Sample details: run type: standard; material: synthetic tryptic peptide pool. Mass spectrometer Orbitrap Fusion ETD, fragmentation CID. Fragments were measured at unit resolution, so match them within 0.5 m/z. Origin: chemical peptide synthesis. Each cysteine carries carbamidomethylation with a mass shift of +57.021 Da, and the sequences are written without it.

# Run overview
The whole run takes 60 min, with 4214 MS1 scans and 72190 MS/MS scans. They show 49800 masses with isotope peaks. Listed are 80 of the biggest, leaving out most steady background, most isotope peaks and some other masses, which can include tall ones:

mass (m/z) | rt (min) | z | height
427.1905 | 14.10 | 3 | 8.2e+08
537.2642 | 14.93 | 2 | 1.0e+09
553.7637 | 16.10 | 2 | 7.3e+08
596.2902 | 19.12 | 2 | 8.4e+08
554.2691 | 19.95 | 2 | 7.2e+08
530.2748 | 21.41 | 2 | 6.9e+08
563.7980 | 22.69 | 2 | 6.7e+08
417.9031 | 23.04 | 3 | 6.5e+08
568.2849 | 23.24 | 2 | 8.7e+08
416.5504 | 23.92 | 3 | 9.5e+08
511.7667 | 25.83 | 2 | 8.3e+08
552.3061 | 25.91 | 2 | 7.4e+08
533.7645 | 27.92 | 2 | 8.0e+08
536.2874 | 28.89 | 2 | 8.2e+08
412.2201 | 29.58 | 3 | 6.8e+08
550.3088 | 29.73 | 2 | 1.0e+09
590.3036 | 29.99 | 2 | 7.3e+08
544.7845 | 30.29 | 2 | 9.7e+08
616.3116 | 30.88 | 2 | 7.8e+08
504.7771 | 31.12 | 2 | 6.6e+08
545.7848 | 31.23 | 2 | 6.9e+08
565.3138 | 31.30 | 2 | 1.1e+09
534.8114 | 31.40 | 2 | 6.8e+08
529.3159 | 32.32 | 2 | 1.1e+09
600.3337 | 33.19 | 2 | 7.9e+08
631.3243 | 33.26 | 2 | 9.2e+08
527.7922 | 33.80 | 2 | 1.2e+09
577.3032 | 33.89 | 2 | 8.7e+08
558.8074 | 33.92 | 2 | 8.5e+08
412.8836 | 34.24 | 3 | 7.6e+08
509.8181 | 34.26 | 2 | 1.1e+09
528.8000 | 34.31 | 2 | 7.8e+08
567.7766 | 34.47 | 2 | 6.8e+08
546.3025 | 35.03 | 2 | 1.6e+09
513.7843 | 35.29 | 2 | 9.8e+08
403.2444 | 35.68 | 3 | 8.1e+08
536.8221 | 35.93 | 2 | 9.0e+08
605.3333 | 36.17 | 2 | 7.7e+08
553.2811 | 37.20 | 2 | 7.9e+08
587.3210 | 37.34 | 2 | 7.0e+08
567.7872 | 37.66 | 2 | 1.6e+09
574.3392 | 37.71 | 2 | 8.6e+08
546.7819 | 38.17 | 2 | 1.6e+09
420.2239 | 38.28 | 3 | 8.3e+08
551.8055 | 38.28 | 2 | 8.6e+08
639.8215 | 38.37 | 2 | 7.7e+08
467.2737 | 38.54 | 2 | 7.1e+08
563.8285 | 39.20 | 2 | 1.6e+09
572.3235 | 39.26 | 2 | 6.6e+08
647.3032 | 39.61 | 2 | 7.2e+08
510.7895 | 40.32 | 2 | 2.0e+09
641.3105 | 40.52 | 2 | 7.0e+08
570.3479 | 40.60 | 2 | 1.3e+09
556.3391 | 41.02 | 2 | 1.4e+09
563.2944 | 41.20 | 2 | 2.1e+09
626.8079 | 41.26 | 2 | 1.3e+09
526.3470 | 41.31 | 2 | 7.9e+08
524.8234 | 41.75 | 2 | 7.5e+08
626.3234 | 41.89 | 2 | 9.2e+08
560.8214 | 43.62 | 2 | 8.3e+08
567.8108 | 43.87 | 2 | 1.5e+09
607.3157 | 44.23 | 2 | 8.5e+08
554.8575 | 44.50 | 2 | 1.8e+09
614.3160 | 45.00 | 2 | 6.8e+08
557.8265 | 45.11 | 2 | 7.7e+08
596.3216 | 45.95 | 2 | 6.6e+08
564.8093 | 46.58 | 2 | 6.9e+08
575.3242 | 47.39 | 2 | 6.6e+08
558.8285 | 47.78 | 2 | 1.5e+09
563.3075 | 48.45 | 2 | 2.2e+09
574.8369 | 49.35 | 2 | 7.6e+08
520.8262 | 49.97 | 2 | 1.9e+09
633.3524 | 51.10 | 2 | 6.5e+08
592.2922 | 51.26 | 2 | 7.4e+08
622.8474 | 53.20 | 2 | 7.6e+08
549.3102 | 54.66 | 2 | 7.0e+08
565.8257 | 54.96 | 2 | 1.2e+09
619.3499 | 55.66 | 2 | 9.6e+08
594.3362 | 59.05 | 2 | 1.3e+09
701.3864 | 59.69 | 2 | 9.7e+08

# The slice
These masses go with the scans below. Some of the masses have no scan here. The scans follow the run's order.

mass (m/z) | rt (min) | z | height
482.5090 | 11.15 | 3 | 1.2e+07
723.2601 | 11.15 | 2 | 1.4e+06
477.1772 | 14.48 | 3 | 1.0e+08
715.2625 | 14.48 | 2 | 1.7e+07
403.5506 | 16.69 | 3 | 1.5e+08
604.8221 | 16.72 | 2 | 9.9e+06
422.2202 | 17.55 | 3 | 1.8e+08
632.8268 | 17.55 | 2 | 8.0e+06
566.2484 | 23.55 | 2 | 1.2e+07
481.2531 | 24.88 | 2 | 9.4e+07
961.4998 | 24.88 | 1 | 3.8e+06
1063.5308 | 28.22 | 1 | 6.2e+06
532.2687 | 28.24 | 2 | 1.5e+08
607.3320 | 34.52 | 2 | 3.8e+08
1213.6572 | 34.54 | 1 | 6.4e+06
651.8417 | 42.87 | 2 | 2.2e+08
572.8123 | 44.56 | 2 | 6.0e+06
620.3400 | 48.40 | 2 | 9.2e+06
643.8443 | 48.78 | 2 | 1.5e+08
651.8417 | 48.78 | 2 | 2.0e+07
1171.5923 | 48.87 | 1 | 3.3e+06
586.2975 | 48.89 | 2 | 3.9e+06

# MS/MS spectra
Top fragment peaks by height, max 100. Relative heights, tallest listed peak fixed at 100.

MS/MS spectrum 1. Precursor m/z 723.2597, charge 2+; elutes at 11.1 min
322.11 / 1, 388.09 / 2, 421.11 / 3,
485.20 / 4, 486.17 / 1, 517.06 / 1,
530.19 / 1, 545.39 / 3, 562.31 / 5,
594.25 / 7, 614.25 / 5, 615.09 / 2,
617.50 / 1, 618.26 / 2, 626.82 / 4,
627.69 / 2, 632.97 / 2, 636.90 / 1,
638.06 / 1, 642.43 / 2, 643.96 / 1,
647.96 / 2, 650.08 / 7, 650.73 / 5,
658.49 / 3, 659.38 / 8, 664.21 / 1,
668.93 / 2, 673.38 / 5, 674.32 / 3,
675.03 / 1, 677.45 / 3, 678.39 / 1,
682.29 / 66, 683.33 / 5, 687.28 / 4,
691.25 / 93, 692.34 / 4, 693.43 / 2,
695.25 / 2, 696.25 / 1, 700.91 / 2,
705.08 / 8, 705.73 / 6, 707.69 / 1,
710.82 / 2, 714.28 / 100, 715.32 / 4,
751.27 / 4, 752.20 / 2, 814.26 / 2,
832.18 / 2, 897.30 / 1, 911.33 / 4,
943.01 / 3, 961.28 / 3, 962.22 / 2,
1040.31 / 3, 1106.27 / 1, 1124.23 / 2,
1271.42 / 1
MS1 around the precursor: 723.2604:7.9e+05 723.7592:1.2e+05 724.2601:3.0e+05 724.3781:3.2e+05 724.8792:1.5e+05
Candidates:
#1 EEM(ox)ECHEYM(ox)R - 99%
Fragment assignments: {"y(2)": 322.11, "b(3)-H2O": 388.09, "y(3)": 485.20, "y(3)+i": 486.17, "y(8)²⁺": 594.25, "y(4)": 614.25, "y(4)+i": 615.09, "parent-H2O²⁺": 714.28, "y(5)": 751.27, "y(5)+i": 752.20, "y(6)": 911.33, "b(7)": 961.28, "b(7)+i": 962.22, "y(7)": 1040.31, "b(9)": 1271.42}

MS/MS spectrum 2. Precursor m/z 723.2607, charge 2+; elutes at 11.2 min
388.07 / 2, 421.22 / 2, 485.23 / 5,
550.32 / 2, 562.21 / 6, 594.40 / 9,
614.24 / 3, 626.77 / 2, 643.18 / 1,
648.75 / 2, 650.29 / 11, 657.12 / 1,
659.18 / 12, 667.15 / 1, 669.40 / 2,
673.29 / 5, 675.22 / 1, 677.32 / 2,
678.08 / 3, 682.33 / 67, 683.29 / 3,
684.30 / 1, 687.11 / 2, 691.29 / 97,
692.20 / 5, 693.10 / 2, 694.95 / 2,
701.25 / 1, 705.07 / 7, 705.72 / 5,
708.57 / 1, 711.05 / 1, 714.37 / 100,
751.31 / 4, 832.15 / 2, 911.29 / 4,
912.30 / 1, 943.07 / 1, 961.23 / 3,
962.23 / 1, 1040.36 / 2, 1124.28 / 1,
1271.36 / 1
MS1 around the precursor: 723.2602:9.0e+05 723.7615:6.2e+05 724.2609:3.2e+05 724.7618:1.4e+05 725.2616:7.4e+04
Same precursor as scan 1 and at about the same time. The peaks in common include that scan's b(7), b(9), y(3), y(4), y(5), y(6), y(7) and y(8)²⁺.
Candidates:
#1 EEM(ox)ECHEYM(ox)R - 99%
Fragment assignments: {"b(3)-H2O": 388.07, "y(3)": 485.23, "y(8)²⁺": 594.40, "y(4)": 614.24, "y(9)²⁺": 659.18, "parent-H2O²⁺": 714.37, "y(5)": 751.31, "b(6)": 832.15, "y(6)": 911.29, "y(6)+i": 912.30, "b(7)": 961.23, "b(7)+i": 962.23, "y(7)": 1040.36, "b(8)": 1124.28, "b(9)": 1271.36}

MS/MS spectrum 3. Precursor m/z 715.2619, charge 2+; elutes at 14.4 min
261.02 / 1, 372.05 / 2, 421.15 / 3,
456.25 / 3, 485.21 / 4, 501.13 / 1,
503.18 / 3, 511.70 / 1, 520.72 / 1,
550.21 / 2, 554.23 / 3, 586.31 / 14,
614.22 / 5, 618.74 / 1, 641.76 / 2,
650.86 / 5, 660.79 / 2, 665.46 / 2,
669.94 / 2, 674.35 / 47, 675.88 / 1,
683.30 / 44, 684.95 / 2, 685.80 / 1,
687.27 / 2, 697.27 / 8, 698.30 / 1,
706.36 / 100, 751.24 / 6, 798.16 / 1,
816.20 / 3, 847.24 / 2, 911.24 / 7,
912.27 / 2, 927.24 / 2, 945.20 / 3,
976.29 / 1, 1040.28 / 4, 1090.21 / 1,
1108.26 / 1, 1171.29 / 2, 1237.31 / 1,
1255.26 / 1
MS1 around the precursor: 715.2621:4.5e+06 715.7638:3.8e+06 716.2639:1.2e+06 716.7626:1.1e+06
Relative to scan 1, the neutral mass is about 16.00 Da lighter. The peaks in common include that scan's y(3), y(4), y(5), y(6) and y(7). Shifted by that mass, divided by the ion's charge: that scan's b(7) to 945.20, y(8)²⁺ to 586.31.
Candidates:
#1 EEMECHEYM(ox)R - 99%
Fragment assignments: {"y(6)²⁺": 456.25, "y(3)": 485.21, "b(4)-H2O": 501.13, "y(8)²⁺": 586.31, "y(4)": 614.22, "y(9)-H2O²⁺": 641.76, "y(9)²⁺": 650.86, "parent-H2O²⁺": 706.36, "y(5)": 751.24, "b(6)-H2O": 798.16, "b(6)": 816.20, "y(6)": 911.24, "y(6)+i": 912.27, "b(7)-H2O": 927.24, "b(7)": 945.20, "y(7)": 1040.28, "b(8)": 1108.26, "b(9)-H2O": 1237.31}

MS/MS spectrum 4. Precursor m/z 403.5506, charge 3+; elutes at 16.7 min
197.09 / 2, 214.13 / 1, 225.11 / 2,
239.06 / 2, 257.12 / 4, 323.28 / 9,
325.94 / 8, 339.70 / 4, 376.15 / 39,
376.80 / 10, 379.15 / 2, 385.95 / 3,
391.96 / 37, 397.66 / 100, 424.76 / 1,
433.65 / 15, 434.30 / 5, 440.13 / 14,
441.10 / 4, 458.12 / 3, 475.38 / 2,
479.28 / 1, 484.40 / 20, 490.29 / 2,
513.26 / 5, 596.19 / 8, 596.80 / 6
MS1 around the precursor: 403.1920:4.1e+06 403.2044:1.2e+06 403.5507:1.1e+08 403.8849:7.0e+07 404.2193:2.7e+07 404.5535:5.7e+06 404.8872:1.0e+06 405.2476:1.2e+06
Candidates:
#1 QLTDTHPIQR - 99%
Fragment assignments: {"y(4)²⁺": 257.12, "y(8)³⁺": 323.28, "y(5)²⁺": 325.94, "b(6)-H2O²⁺": 339.70, "y(6)²⁺": 376.15, "y(7)²⁺": 433.65, "b(4)-H2O": 440.13, "b(4)": 458.12, "y(8)²⁺": 484.40, "y(4)": 513.26}

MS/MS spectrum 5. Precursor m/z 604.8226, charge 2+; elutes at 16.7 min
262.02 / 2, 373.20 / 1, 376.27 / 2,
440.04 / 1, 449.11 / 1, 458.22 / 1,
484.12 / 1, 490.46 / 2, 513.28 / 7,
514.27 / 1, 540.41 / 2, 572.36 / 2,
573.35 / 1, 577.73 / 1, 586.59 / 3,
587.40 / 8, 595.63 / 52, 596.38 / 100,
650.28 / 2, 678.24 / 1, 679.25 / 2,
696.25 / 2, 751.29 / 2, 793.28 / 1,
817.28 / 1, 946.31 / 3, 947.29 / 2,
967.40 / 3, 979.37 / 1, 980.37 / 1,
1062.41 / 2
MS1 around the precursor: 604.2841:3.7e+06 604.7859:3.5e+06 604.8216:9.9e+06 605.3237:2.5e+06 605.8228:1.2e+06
Candidates:
#1 QLTDTHPIQR - 99%
Fragment assignments: {"y(4)": 513.28, "y(4)+i": 514.27, "parent-H2O²⁺": 595.63, "b(6)-NH3": 679.25, "b(6)": 696.25, "y(6)": 751.29, "b(7)": 793.28, "y(8)": 967.40}

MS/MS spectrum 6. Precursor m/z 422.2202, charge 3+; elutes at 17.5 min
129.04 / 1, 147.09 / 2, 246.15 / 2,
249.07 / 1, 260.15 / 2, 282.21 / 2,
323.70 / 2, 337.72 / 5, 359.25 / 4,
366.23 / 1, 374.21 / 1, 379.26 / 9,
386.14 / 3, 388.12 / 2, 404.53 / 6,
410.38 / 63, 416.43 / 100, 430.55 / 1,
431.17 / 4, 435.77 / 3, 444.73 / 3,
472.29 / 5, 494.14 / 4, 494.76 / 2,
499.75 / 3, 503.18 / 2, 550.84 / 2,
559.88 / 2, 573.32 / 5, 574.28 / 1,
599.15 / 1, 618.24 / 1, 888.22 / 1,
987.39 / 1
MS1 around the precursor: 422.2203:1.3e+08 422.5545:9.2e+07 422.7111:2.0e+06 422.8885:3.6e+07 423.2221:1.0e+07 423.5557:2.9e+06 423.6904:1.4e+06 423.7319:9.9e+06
Candidates:
#1 EHHCQTLVLK - 99%
Fragment assignments: {"y(1)": 147.09, "y(2)": 260.15, "b(5)-H2O²⁺": 337.72, "y(3)": 359.25, "y(9)³⁺": 379.26, "b(3)-H2O": 386.14, "b(6)-H2O²⁺": 388.12, "parent-H2O³⁺": 416.43, "y(7)²⁺": 431.17, "b(7)-H2O²⁺": 444.73, "y(4)": 472.29, "b(8)-H2O²⁺": 494.14, "y(8)²⁺": 499.75, "b(8)²⁺": 503.18, "y(5)": 573.32, "y(5)+i": 574.28}

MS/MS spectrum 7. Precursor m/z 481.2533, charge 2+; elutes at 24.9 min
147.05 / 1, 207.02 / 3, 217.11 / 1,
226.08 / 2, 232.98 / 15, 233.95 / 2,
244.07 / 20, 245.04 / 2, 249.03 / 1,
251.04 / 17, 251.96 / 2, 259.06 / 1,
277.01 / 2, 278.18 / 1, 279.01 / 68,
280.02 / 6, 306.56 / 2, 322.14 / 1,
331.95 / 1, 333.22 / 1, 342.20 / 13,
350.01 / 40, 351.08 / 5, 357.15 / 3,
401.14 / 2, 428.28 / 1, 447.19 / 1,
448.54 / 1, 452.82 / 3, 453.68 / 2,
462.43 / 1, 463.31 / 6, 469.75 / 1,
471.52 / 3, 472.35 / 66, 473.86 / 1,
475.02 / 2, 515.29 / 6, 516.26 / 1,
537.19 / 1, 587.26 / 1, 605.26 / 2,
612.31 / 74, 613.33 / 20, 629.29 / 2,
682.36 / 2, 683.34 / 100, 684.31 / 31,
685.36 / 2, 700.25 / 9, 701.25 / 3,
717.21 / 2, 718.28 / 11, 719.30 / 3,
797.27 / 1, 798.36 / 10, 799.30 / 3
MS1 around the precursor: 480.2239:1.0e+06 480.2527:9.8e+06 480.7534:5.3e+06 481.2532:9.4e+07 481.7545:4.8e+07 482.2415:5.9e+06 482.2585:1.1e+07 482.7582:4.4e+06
Candidates:
#1 YDAPSALPK - 99%
Fragment assignments: {"y(2)": 244.07, "a(2)": 251.04, "b(2)": 279.01, "y(6)²⁺": 306.56, "y(7)²⁺": 342.20, "b(3)": 350.01, "b(3)+i": 351.08, "y(3)": 357.15, "parent-H2O²⁺": 472.35, "y(5)": 515.29, "y(5)+i": 516.26, "y(6)": 612.31, "y(6)+i": 613.33, "y(7)": 683.34, "y(7)+i": 684.31, "b(7)-H2O": 700.25, "b(7)": 718.28, "b(7)+i": 719.30, "y(8)": 798.36, "y(8)+i": 799.30}

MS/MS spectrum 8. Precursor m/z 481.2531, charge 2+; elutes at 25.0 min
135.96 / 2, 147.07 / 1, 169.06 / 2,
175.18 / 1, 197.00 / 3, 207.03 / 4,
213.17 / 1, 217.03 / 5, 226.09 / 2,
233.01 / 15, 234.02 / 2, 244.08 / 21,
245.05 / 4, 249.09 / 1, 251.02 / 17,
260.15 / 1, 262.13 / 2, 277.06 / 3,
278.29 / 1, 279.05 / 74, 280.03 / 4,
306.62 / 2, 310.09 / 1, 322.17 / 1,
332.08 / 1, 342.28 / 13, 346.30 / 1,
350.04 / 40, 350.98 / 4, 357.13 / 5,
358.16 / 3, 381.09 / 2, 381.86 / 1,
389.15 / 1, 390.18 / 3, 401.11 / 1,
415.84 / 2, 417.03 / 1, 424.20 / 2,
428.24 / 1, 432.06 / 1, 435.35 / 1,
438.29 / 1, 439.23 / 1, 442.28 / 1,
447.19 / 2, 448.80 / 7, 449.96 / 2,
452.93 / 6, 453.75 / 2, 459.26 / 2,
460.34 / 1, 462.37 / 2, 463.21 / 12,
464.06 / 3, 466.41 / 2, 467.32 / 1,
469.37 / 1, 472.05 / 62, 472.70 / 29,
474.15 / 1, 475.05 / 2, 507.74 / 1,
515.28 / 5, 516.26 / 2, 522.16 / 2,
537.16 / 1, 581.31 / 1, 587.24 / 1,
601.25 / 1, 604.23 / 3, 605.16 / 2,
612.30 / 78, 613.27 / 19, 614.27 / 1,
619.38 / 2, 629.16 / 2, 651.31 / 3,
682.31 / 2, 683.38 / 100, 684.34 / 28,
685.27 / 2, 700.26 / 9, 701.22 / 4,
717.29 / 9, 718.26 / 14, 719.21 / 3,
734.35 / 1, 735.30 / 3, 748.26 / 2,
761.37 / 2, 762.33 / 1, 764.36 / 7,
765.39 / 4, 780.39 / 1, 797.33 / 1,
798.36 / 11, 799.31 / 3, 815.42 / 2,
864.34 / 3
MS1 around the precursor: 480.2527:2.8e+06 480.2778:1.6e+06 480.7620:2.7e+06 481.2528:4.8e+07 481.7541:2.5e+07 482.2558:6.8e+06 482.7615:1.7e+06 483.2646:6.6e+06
Same precursor as scan 7 and at about the same time. Shared peaks include scan 7's b(7), y(2), y(3), y(5), y(6), y(7), y(7)²⁺ and y(8).
Candidates:
#1 YDAPSALPK - 99%
Fragment assignments: {"y(2)": 244.08, "a(2)": 251.02, "b(2)": 279.05, "y(7)²⁺": 342.28, "b(3)": 350.04, "b(3)+i": 350.98, "y(3)": 357.13, "parent-H2O²⁺": 472.05, "y(5)": 515.28, "y(5)+i": 516.26, "b(6)": 605.16, "y(6)": 612.30, "y(6)+i": 613.27, "y(7)": 683.38, "y(7)+i": 684.34, "b(7)-H2O": 700.26, "b(7)-H2O+i": 701.22, "b(7)": 718.26, "b(7)+i": 719.21, "y(8)": 798.36, "y(8)+i": 799.31}

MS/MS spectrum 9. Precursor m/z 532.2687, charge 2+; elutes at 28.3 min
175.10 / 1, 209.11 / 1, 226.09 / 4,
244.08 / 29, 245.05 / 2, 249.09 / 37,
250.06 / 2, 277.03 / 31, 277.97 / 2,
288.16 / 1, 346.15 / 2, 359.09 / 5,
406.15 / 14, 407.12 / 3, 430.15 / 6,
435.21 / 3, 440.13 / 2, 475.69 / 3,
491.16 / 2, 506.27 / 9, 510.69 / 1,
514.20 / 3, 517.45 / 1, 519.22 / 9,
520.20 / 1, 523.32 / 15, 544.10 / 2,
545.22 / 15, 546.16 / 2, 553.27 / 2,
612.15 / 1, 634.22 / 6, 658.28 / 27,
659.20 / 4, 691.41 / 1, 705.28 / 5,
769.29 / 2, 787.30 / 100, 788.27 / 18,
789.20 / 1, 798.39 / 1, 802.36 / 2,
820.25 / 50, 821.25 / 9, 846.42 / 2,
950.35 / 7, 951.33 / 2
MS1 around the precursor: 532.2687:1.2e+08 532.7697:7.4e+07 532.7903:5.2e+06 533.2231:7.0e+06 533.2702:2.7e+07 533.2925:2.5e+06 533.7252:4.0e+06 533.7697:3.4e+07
Candidates:
#1 LYELDADPK - 99%
Fragment assignments: {"y(2)-H2O": 226.09, "y(2)": 244.08, "a(2)": 249.09, "b(2)": 277.03, "y(3)": 359.09, "b(3)": 406.15, "b(3)+i": 407.12, "y(4)": 430.15, "y(8)²⁺": 475.69, "b(4)": 519.22, "b(4)+i": 520.20, "parent-H2O²⁺": 523.32, "y(5)": 545.22, "y(5)+i": 546.16, "b(5)": 634.22, "y(6)": 658.28, "y(6)+i": 659.20, "b(6)": 705.28, "y(7)": 787.30, "y(7)+i": 788.27, "b(7)": 820.25, "b(7)+i": 821.25, "y(8)": 950.35, "y(8)+i": 951.33}

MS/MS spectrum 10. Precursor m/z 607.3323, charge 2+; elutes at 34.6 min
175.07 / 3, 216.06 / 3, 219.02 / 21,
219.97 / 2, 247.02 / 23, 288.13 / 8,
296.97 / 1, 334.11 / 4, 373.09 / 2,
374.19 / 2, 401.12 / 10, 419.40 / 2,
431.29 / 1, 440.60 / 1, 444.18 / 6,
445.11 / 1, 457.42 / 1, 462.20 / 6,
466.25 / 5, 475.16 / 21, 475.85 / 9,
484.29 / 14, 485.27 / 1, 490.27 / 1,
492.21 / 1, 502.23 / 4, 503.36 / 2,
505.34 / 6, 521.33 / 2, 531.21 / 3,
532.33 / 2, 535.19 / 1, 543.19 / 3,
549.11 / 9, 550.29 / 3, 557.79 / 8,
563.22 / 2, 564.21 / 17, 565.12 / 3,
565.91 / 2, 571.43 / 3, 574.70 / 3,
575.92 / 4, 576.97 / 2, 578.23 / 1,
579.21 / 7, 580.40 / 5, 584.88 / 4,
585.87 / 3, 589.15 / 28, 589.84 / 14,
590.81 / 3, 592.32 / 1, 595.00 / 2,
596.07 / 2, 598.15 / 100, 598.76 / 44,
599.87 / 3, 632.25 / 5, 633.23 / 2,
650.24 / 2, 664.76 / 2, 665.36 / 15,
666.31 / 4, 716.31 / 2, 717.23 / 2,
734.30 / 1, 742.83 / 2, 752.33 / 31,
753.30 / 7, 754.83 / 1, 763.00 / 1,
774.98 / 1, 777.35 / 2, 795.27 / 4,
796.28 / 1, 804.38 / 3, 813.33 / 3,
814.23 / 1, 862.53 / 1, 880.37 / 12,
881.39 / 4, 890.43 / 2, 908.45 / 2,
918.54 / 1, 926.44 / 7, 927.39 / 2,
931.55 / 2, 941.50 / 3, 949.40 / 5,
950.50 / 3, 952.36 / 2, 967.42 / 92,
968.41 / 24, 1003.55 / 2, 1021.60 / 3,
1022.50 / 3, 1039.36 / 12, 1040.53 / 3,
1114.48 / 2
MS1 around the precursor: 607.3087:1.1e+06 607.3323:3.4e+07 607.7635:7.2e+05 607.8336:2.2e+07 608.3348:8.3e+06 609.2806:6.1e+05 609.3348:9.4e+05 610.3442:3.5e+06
Candidates:
#1 VFSQSTYLIR - 99%
Fragment assignments: {"y(1)": 175.07, "a(2)": 219.02, "b(2)": 247.02, "y(2)": 288.13, "b(3)": 334.11, "y(3)": 401.12, "b(4)-H2O": 444.18, "b(4)": 462.20, "y(8)-H2O²⁺": 475.16, "y(8)²⁺": 484.29, "b(5)-H2O": 531.21, "b(5)": 549.11, "b(5)+i": 550.29, "y(9)²⁺": 557.79, "y(4)": 564.21, "y(4)+i": 565.12, "parent-H2O²⁺": 598.15, "b(6)-H2O": 632.25, "b(6)": 650.24, "y(5)": 665.36, "y(5)+i": 666.31, "y(6)": 752.33, "y(6)+i": 753.30, "b(7)-H2O": 795.27, "b(7)": 813.33, "b(7)+i": 814.23, "y(7)": 880.37, "y(7)+i": 881.39, "b(8)": 926.44, "b(8)+i": 927.39, "y(8)-H2O": 949.40, "y(8)-H2O+i": 950.50, "y(8)": 967.42, "y(8)+i": 968.41, "b(9)": 1039.36, "b(9)+i": 1040.53, "y(9)": 1114.48}

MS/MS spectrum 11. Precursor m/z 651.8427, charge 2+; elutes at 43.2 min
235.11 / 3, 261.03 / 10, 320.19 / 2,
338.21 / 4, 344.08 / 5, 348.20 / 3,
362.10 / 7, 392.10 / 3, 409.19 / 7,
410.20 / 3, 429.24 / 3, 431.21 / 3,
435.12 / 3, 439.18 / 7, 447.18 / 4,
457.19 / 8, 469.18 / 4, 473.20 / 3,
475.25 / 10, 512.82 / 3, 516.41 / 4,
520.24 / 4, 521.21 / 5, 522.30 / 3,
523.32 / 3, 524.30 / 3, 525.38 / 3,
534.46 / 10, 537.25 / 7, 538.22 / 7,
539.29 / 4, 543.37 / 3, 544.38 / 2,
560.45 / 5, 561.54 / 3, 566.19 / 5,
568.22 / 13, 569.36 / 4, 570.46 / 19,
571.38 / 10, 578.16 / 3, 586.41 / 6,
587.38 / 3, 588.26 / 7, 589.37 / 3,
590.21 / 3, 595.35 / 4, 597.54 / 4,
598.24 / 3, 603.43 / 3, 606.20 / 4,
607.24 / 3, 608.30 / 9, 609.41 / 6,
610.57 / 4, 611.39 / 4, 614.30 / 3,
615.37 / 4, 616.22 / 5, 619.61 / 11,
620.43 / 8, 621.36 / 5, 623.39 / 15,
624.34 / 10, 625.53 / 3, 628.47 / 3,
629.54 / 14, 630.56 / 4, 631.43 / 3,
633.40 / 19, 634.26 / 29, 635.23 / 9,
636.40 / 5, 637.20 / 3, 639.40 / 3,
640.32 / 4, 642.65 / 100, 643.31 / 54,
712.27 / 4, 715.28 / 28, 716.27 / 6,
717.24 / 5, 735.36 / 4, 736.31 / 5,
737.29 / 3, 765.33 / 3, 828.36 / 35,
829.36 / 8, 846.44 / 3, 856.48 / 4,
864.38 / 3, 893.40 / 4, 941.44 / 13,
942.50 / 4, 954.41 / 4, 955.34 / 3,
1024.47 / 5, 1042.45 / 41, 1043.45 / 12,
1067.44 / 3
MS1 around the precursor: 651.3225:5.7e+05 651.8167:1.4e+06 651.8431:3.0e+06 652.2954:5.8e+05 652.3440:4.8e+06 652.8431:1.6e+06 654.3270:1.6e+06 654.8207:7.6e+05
Candidates:
#1 LM(ox)TILFETYR - 99%
Fragment assignments: {"b(2)": 261.03, "y(2)": 338.21, "b(3)-H2O": 344.08, "b(3)": 362.10, "y(3)": 439.18, "a(4)": 447.18, "b(4)-H2O": 457.19, "b(4)": 475.25, "y(4)": 568.22, "y(4)+i": 569.36, "b(5)": 588.26, "b(5)+i": 589.37, "parent-H2O²⁺": 642.65, "y(5)": 715.28, "y(5)+i": 716.27, "b(6)": 735.36, "y(6)": 828.36, "y(6)+i": 829.36, "b(7)-H2O": 846.44, "b(7)": 864.38, "y(7)": 941.44, "y(7)+i": 942.50, "y(8)-H2O": 1024.47, "y(8)": 1042.45, "y(8)+i": 1043.45}

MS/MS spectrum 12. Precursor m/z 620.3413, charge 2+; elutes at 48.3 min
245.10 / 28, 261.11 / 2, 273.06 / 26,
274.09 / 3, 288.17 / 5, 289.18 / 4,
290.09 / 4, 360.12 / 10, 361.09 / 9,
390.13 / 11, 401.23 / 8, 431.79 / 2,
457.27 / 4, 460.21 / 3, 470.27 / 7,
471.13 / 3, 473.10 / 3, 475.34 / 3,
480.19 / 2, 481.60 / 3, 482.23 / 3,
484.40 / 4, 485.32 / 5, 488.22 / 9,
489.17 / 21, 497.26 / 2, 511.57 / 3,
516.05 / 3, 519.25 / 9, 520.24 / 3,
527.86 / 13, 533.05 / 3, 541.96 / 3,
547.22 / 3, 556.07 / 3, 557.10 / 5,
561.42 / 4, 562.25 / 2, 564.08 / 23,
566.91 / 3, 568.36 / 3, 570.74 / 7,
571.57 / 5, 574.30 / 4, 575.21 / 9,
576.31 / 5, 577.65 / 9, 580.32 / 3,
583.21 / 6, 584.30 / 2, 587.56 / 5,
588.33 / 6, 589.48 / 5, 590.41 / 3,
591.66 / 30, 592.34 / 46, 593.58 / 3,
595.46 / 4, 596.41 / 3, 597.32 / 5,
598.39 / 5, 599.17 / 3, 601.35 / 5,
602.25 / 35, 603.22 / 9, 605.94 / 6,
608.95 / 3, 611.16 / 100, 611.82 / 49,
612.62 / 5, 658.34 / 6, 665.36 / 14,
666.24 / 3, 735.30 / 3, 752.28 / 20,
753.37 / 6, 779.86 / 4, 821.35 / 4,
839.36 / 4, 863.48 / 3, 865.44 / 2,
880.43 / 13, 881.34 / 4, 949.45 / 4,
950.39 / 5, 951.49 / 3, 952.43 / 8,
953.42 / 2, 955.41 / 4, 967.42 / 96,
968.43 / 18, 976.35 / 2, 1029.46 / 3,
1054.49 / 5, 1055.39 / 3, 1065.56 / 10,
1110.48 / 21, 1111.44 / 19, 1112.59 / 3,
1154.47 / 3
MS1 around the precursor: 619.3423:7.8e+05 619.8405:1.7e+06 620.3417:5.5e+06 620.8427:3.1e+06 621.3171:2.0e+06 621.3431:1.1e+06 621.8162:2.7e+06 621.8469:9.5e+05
Against scan 10, the neutral mass is about 26.02 Da heavier. Recurring here: that scan's y(2), y(3), y(5), y(6), y(7) and y(8). Moved by the same mass: that scan's b(2) to 273.06, b(3) to 360.12, b(4) to 488.22, b(5) to 575.21, b(7) to 839.36.
Candidates:
#1 (+26)-VFSQSTYLIR - 55%
Fragment assignments: {"a(2)": 245.10, "b(2)": 273.06, "y(2)": 288.17, "b(3)": 360.12, "y(3)": 401.23, "a(4)": 460.21, "b(4)-H2O": 470.27, "b(4)": 488.22, "b(5)": 575.21, "parent-H2O²⁺": 611.16, "b(6)-H2O": 658.34, "y(5)": 665.36, "y(5)+i": 666.24, "y(6)-NH3": 735.30, "y(6)": 752.28, "y(6)+i": 753.37, "b(7)-H2O": 821.35, "b(7)": 839.36, "y(7)": 880.43, "y(7)+i": 881.34, "y(8)-H2O": 949.45, "y(8)-NH3": 950.39, "y(8)-NH3+i": 951.49, "b(8)": 952.43, "b(8)+i": 953.42, "y(8)": 967.42, "y(8)+i": 968.43, "b(9)": 1065.56}

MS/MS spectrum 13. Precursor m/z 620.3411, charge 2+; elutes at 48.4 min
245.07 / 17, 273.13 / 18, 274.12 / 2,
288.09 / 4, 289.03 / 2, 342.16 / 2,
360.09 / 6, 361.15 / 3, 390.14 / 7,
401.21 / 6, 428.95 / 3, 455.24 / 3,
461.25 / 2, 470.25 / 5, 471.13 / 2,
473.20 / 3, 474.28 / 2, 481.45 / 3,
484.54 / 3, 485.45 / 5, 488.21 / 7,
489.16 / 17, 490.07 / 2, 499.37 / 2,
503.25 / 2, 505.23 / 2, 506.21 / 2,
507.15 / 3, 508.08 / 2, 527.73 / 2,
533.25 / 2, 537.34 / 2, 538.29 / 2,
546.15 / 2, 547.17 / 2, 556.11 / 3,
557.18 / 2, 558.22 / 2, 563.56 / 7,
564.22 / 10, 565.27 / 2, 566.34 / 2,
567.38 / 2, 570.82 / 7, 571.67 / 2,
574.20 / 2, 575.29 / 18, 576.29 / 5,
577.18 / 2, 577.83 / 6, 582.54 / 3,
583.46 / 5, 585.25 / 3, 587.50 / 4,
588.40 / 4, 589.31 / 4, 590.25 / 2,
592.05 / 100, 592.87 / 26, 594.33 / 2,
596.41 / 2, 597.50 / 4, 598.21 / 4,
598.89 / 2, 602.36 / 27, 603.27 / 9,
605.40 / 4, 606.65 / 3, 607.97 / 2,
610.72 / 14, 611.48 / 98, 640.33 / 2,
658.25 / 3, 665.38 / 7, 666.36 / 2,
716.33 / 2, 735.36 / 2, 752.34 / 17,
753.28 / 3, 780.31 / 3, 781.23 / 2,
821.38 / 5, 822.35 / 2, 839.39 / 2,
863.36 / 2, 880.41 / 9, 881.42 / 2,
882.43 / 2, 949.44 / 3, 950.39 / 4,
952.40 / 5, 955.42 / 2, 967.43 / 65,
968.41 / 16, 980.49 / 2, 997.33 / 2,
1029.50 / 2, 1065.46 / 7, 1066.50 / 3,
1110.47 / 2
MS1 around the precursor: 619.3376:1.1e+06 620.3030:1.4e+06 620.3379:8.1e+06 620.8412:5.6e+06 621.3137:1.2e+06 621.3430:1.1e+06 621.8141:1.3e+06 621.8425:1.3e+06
Candidates:
#1 (+26)-VFSQSTYLIR - 45%
Fragment assignments: {"a(2)": 245.07, "b(2)": 273.13, "y(2)": 288.09, "b(3)-H2O": 342.16, "b(3)": 360.09, "y(3)": 401.21, "b(4)-H2O": 470.25, "b(4)": 488.21, "y(4)": 564.22, "y(4)+i": 565.27, "b(5)": 575.29, "b(5)+i": 576.29, "parent-H2O²⁺": 611.48, "b(6)-H2O": 658.25, "y(5)": 665.38, "y(5)+i": 666.36, "y(6)-NH3": 735.36, "y(6)": 752.34, "y(6)+i": 753.28, "b(7)-H2O": 821.38, "b(7)": 839.39, "y(7)": 880.41, "y(7)+i": 881.42, "y(8)-H2O": 949.44, "y(8)-NH3": 950.39, "b(8)": 952.40, "y(8)": 967.43, "y(8)+i": 968.41, "b(9)": 1065.46, "b(9)+i": 1066.50}

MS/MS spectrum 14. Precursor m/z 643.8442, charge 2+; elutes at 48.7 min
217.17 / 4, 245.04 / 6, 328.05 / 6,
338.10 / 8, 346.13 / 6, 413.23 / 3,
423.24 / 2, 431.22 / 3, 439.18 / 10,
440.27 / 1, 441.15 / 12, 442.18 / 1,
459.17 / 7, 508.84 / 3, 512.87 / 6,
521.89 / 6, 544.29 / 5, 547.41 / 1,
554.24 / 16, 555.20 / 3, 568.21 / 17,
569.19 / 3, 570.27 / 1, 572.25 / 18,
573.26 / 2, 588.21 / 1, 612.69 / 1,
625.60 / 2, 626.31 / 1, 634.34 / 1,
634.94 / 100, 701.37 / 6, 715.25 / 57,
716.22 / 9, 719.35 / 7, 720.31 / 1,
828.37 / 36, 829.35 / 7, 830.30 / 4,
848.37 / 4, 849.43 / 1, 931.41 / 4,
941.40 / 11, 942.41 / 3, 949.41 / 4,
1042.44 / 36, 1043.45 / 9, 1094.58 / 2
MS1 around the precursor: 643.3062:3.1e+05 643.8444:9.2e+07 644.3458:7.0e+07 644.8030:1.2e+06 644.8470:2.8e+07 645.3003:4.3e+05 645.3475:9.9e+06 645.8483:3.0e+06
Compared with scan 11, the neutral mass is about 16.00 Da lighter. The peaks in common include scan 11's y(2), y(3), y(4), y(5), y(6), y(7) and y(8). Moved by the same mass: scan 11's b(2) to 245.04, b(3) to 346.13, b(4) to 459.17, b(5) to 572.25, b(6) to 719.35.
Candidates:
#1 LMTILFETYR - 99%
Fragment assignments: {"a(2)": 217.17, "b(2)": 245.04, "b(3)-H2O": 328.05, "y(2)": 338.10, "b(3)": 346.13, "a(4)": 431.22, "y(3)": 439.18, "y(3)+i": 440.27, "b(4)-H2O": 441.15, "b(4)": 459.17, "y(8)²⁺": 521.89, "a(5)": 544.29, "b(5)-H2O": 554.24, "b(5)-H2O+i": 555.20, "y(4)": 568.21, "y(4)+i": 569.19, "b(5)": 572.25, "b(5)+i": 573.26, "parent-H2O²⁺": 634.94, "b(6)-H2O": 701.37, "y(5)": 715.25, "y(5)+i": 716.22, "b(6)": 719.35, "b(6)+i": 720.31, "y(6)": 828.37, "y(6)+i": 829.35, "b(7)": 848.37, "b(7)+i": 849.43, "b(8)-H2O": 931.41, "y(7)": 941.40, "y(7)+i": 942.41, "b(8)": 949.41, "y(8)": 1042.44, "y(8)+i": 1043.45}

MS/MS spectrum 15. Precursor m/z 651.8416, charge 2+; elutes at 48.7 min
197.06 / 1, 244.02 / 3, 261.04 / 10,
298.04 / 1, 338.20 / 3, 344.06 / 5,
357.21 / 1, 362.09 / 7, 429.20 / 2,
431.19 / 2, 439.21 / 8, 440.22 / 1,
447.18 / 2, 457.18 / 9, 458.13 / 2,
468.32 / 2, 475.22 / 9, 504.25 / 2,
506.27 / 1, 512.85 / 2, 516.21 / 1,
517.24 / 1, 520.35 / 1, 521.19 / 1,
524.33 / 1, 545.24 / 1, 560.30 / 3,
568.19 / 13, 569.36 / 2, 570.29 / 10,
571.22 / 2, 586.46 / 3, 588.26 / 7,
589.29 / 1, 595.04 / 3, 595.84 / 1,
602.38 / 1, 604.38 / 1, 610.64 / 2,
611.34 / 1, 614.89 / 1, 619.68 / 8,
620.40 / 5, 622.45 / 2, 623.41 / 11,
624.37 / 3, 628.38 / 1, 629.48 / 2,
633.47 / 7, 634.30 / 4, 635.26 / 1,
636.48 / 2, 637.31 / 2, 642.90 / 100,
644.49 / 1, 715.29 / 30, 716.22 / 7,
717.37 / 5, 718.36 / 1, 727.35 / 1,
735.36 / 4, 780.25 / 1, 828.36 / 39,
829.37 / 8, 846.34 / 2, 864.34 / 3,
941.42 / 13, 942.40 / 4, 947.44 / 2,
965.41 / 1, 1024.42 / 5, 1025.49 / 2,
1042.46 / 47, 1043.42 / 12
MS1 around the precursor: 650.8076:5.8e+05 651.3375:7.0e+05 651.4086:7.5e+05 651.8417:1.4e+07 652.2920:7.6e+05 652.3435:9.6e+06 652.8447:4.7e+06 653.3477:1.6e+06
The same precursor as scan 11, but 5 min later. Recurring here: that scan's b(7), y(2), y(3), y(4), y(5), y(6), y(7) and y(8).
Candidates:
#1 LM(ox)TILFETYR - 99%
Fragment assignments: {"b(2)-NH3": 244.02, "b(2)": 261.04, "y(2)": 338.20, "b(3)-H2O": 344.06, "b(3)": 362.09, "y(3)": 439.21, "y(3)+i": 440.22, "a(4)": 447.18, "b(4)-H2O": 457.18, "b(4)-H2O+i": 458.13, "b(4)": 475.22, "a(5)": 560.30, "y(4)": 568.19, "y(4)+i": 569.36, "b(5)-H2O": 570.29, "b(5)-H2O+i": 571.22, "b(5)": 588.26, "b(5)+i": 589.29, "parent-H2O²⁺": 642.90, "y(5)": 715.29, "y(5)+i": 716.22, "b(6)": 735.36, "y(6)": 828.36, "y(6)+i": 829.37, "b(7)-H2O": 846.34, "b(7)": 864.34, "y(7)": 941.42, "y(7)+i": 942.40, "y(8)-H2O": 1024.42, "y(8)": 1042.46, "y(8)+i": 1043.42}

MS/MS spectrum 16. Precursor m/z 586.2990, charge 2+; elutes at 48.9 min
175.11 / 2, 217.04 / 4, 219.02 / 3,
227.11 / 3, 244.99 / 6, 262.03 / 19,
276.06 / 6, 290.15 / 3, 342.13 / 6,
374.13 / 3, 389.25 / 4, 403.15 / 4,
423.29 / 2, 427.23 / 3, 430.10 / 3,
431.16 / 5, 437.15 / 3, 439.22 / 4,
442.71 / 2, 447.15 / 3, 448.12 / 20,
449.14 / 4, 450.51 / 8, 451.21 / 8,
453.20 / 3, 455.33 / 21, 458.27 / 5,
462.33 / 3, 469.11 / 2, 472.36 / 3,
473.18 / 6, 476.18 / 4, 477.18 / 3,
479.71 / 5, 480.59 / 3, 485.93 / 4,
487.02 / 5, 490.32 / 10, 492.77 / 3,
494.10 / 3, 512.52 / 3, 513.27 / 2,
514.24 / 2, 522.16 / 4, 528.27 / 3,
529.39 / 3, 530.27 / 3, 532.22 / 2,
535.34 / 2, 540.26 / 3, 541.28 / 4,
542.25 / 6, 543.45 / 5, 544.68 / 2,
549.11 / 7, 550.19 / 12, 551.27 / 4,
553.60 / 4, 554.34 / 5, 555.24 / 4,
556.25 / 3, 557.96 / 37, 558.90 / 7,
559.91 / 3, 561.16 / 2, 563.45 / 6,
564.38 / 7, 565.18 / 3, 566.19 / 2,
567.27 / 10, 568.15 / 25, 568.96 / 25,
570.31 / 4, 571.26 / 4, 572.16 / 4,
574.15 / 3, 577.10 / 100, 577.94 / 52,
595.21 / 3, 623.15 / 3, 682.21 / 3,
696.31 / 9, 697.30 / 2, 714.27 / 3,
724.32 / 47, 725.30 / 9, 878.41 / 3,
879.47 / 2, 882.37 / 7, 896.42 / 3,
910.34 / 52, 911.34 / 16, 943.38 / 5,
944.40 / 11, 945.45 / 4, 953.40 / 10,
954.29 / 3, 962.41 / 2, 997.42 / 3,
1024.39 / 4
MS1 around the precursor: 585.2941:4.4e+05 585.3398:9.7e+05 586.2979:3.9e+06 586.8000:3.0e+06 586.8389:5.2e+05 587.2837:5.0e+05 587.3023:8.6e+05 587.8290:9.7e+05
Candidates:
#1 FNWFSTLTR - 99%
Fragment assignments: {"y(1)": 175.11, "b(2)-NH3": 244.99, "b(2)": 262.03, "y(2)": 276.06, "y(3)": 389.25, "b(3)-H2O": 430.10, "b(3)-NH3": 431.16, "b(3)": 448.12, "b(3)+i": 449.14, "y(4)-NH3": 473.18, "y(4)": 490.32, "a(4)": 567.27, "b(4)": 595.21, "b(5)": 682.21, "y(6)": 724.32, "y(6)+i": 725.30, "b(7)-H2O": 878.41, "b(7)": 896.42, "y(7)": 910.34, "y(7)+i": 911.34, "b(8)": 997.42, "y(8)": 1024.39}

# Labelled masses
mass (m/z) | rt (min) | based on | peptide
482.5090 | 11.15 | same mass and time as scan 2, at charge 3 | EEM(ox)ECHEYM(ox)R
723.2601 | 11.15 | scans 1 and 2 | EEM(ox)ECHEYM(ox)R
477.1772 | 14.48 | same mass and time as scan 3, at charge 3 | EEMECHEYM(ox)R
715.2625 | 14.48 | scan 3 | EEMECHEYM(ox)R
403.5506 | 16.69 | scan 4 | QLTDTHPIQR
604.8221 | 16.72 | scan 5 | QLTDTHPIQR
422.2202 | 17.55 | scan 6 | EHHCQTLVLK
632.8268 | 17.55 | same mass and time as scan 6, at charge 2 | EHHCQTLVLK
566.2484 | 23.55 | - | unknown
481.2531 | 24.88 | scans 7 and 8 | YDAPSALPK
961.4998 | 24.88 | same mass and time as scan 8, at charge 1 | YDAPSALPK
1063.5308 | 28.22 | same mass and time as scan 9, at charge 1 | LYELDADPK
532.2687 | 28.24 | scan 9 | LYELDADPK
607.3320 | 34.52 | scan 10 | VFSQSTYLIR
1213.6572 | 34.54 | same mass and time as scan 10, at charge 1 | VFSQSTYLIR
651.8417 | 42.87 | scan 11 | LM(ox)TILFETYR
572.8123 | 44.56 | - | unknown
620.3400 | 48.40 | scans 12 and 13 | (+26)-VFSQSTYLIR (uncertain)
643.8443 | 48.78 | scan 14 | LMTILFETYR
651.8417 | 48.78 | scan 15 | LM(ox)TILFETYR
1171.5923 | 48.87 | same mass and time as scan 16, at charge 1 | FNWFSTLTR
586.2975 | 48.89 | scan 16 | FNWFSTLTR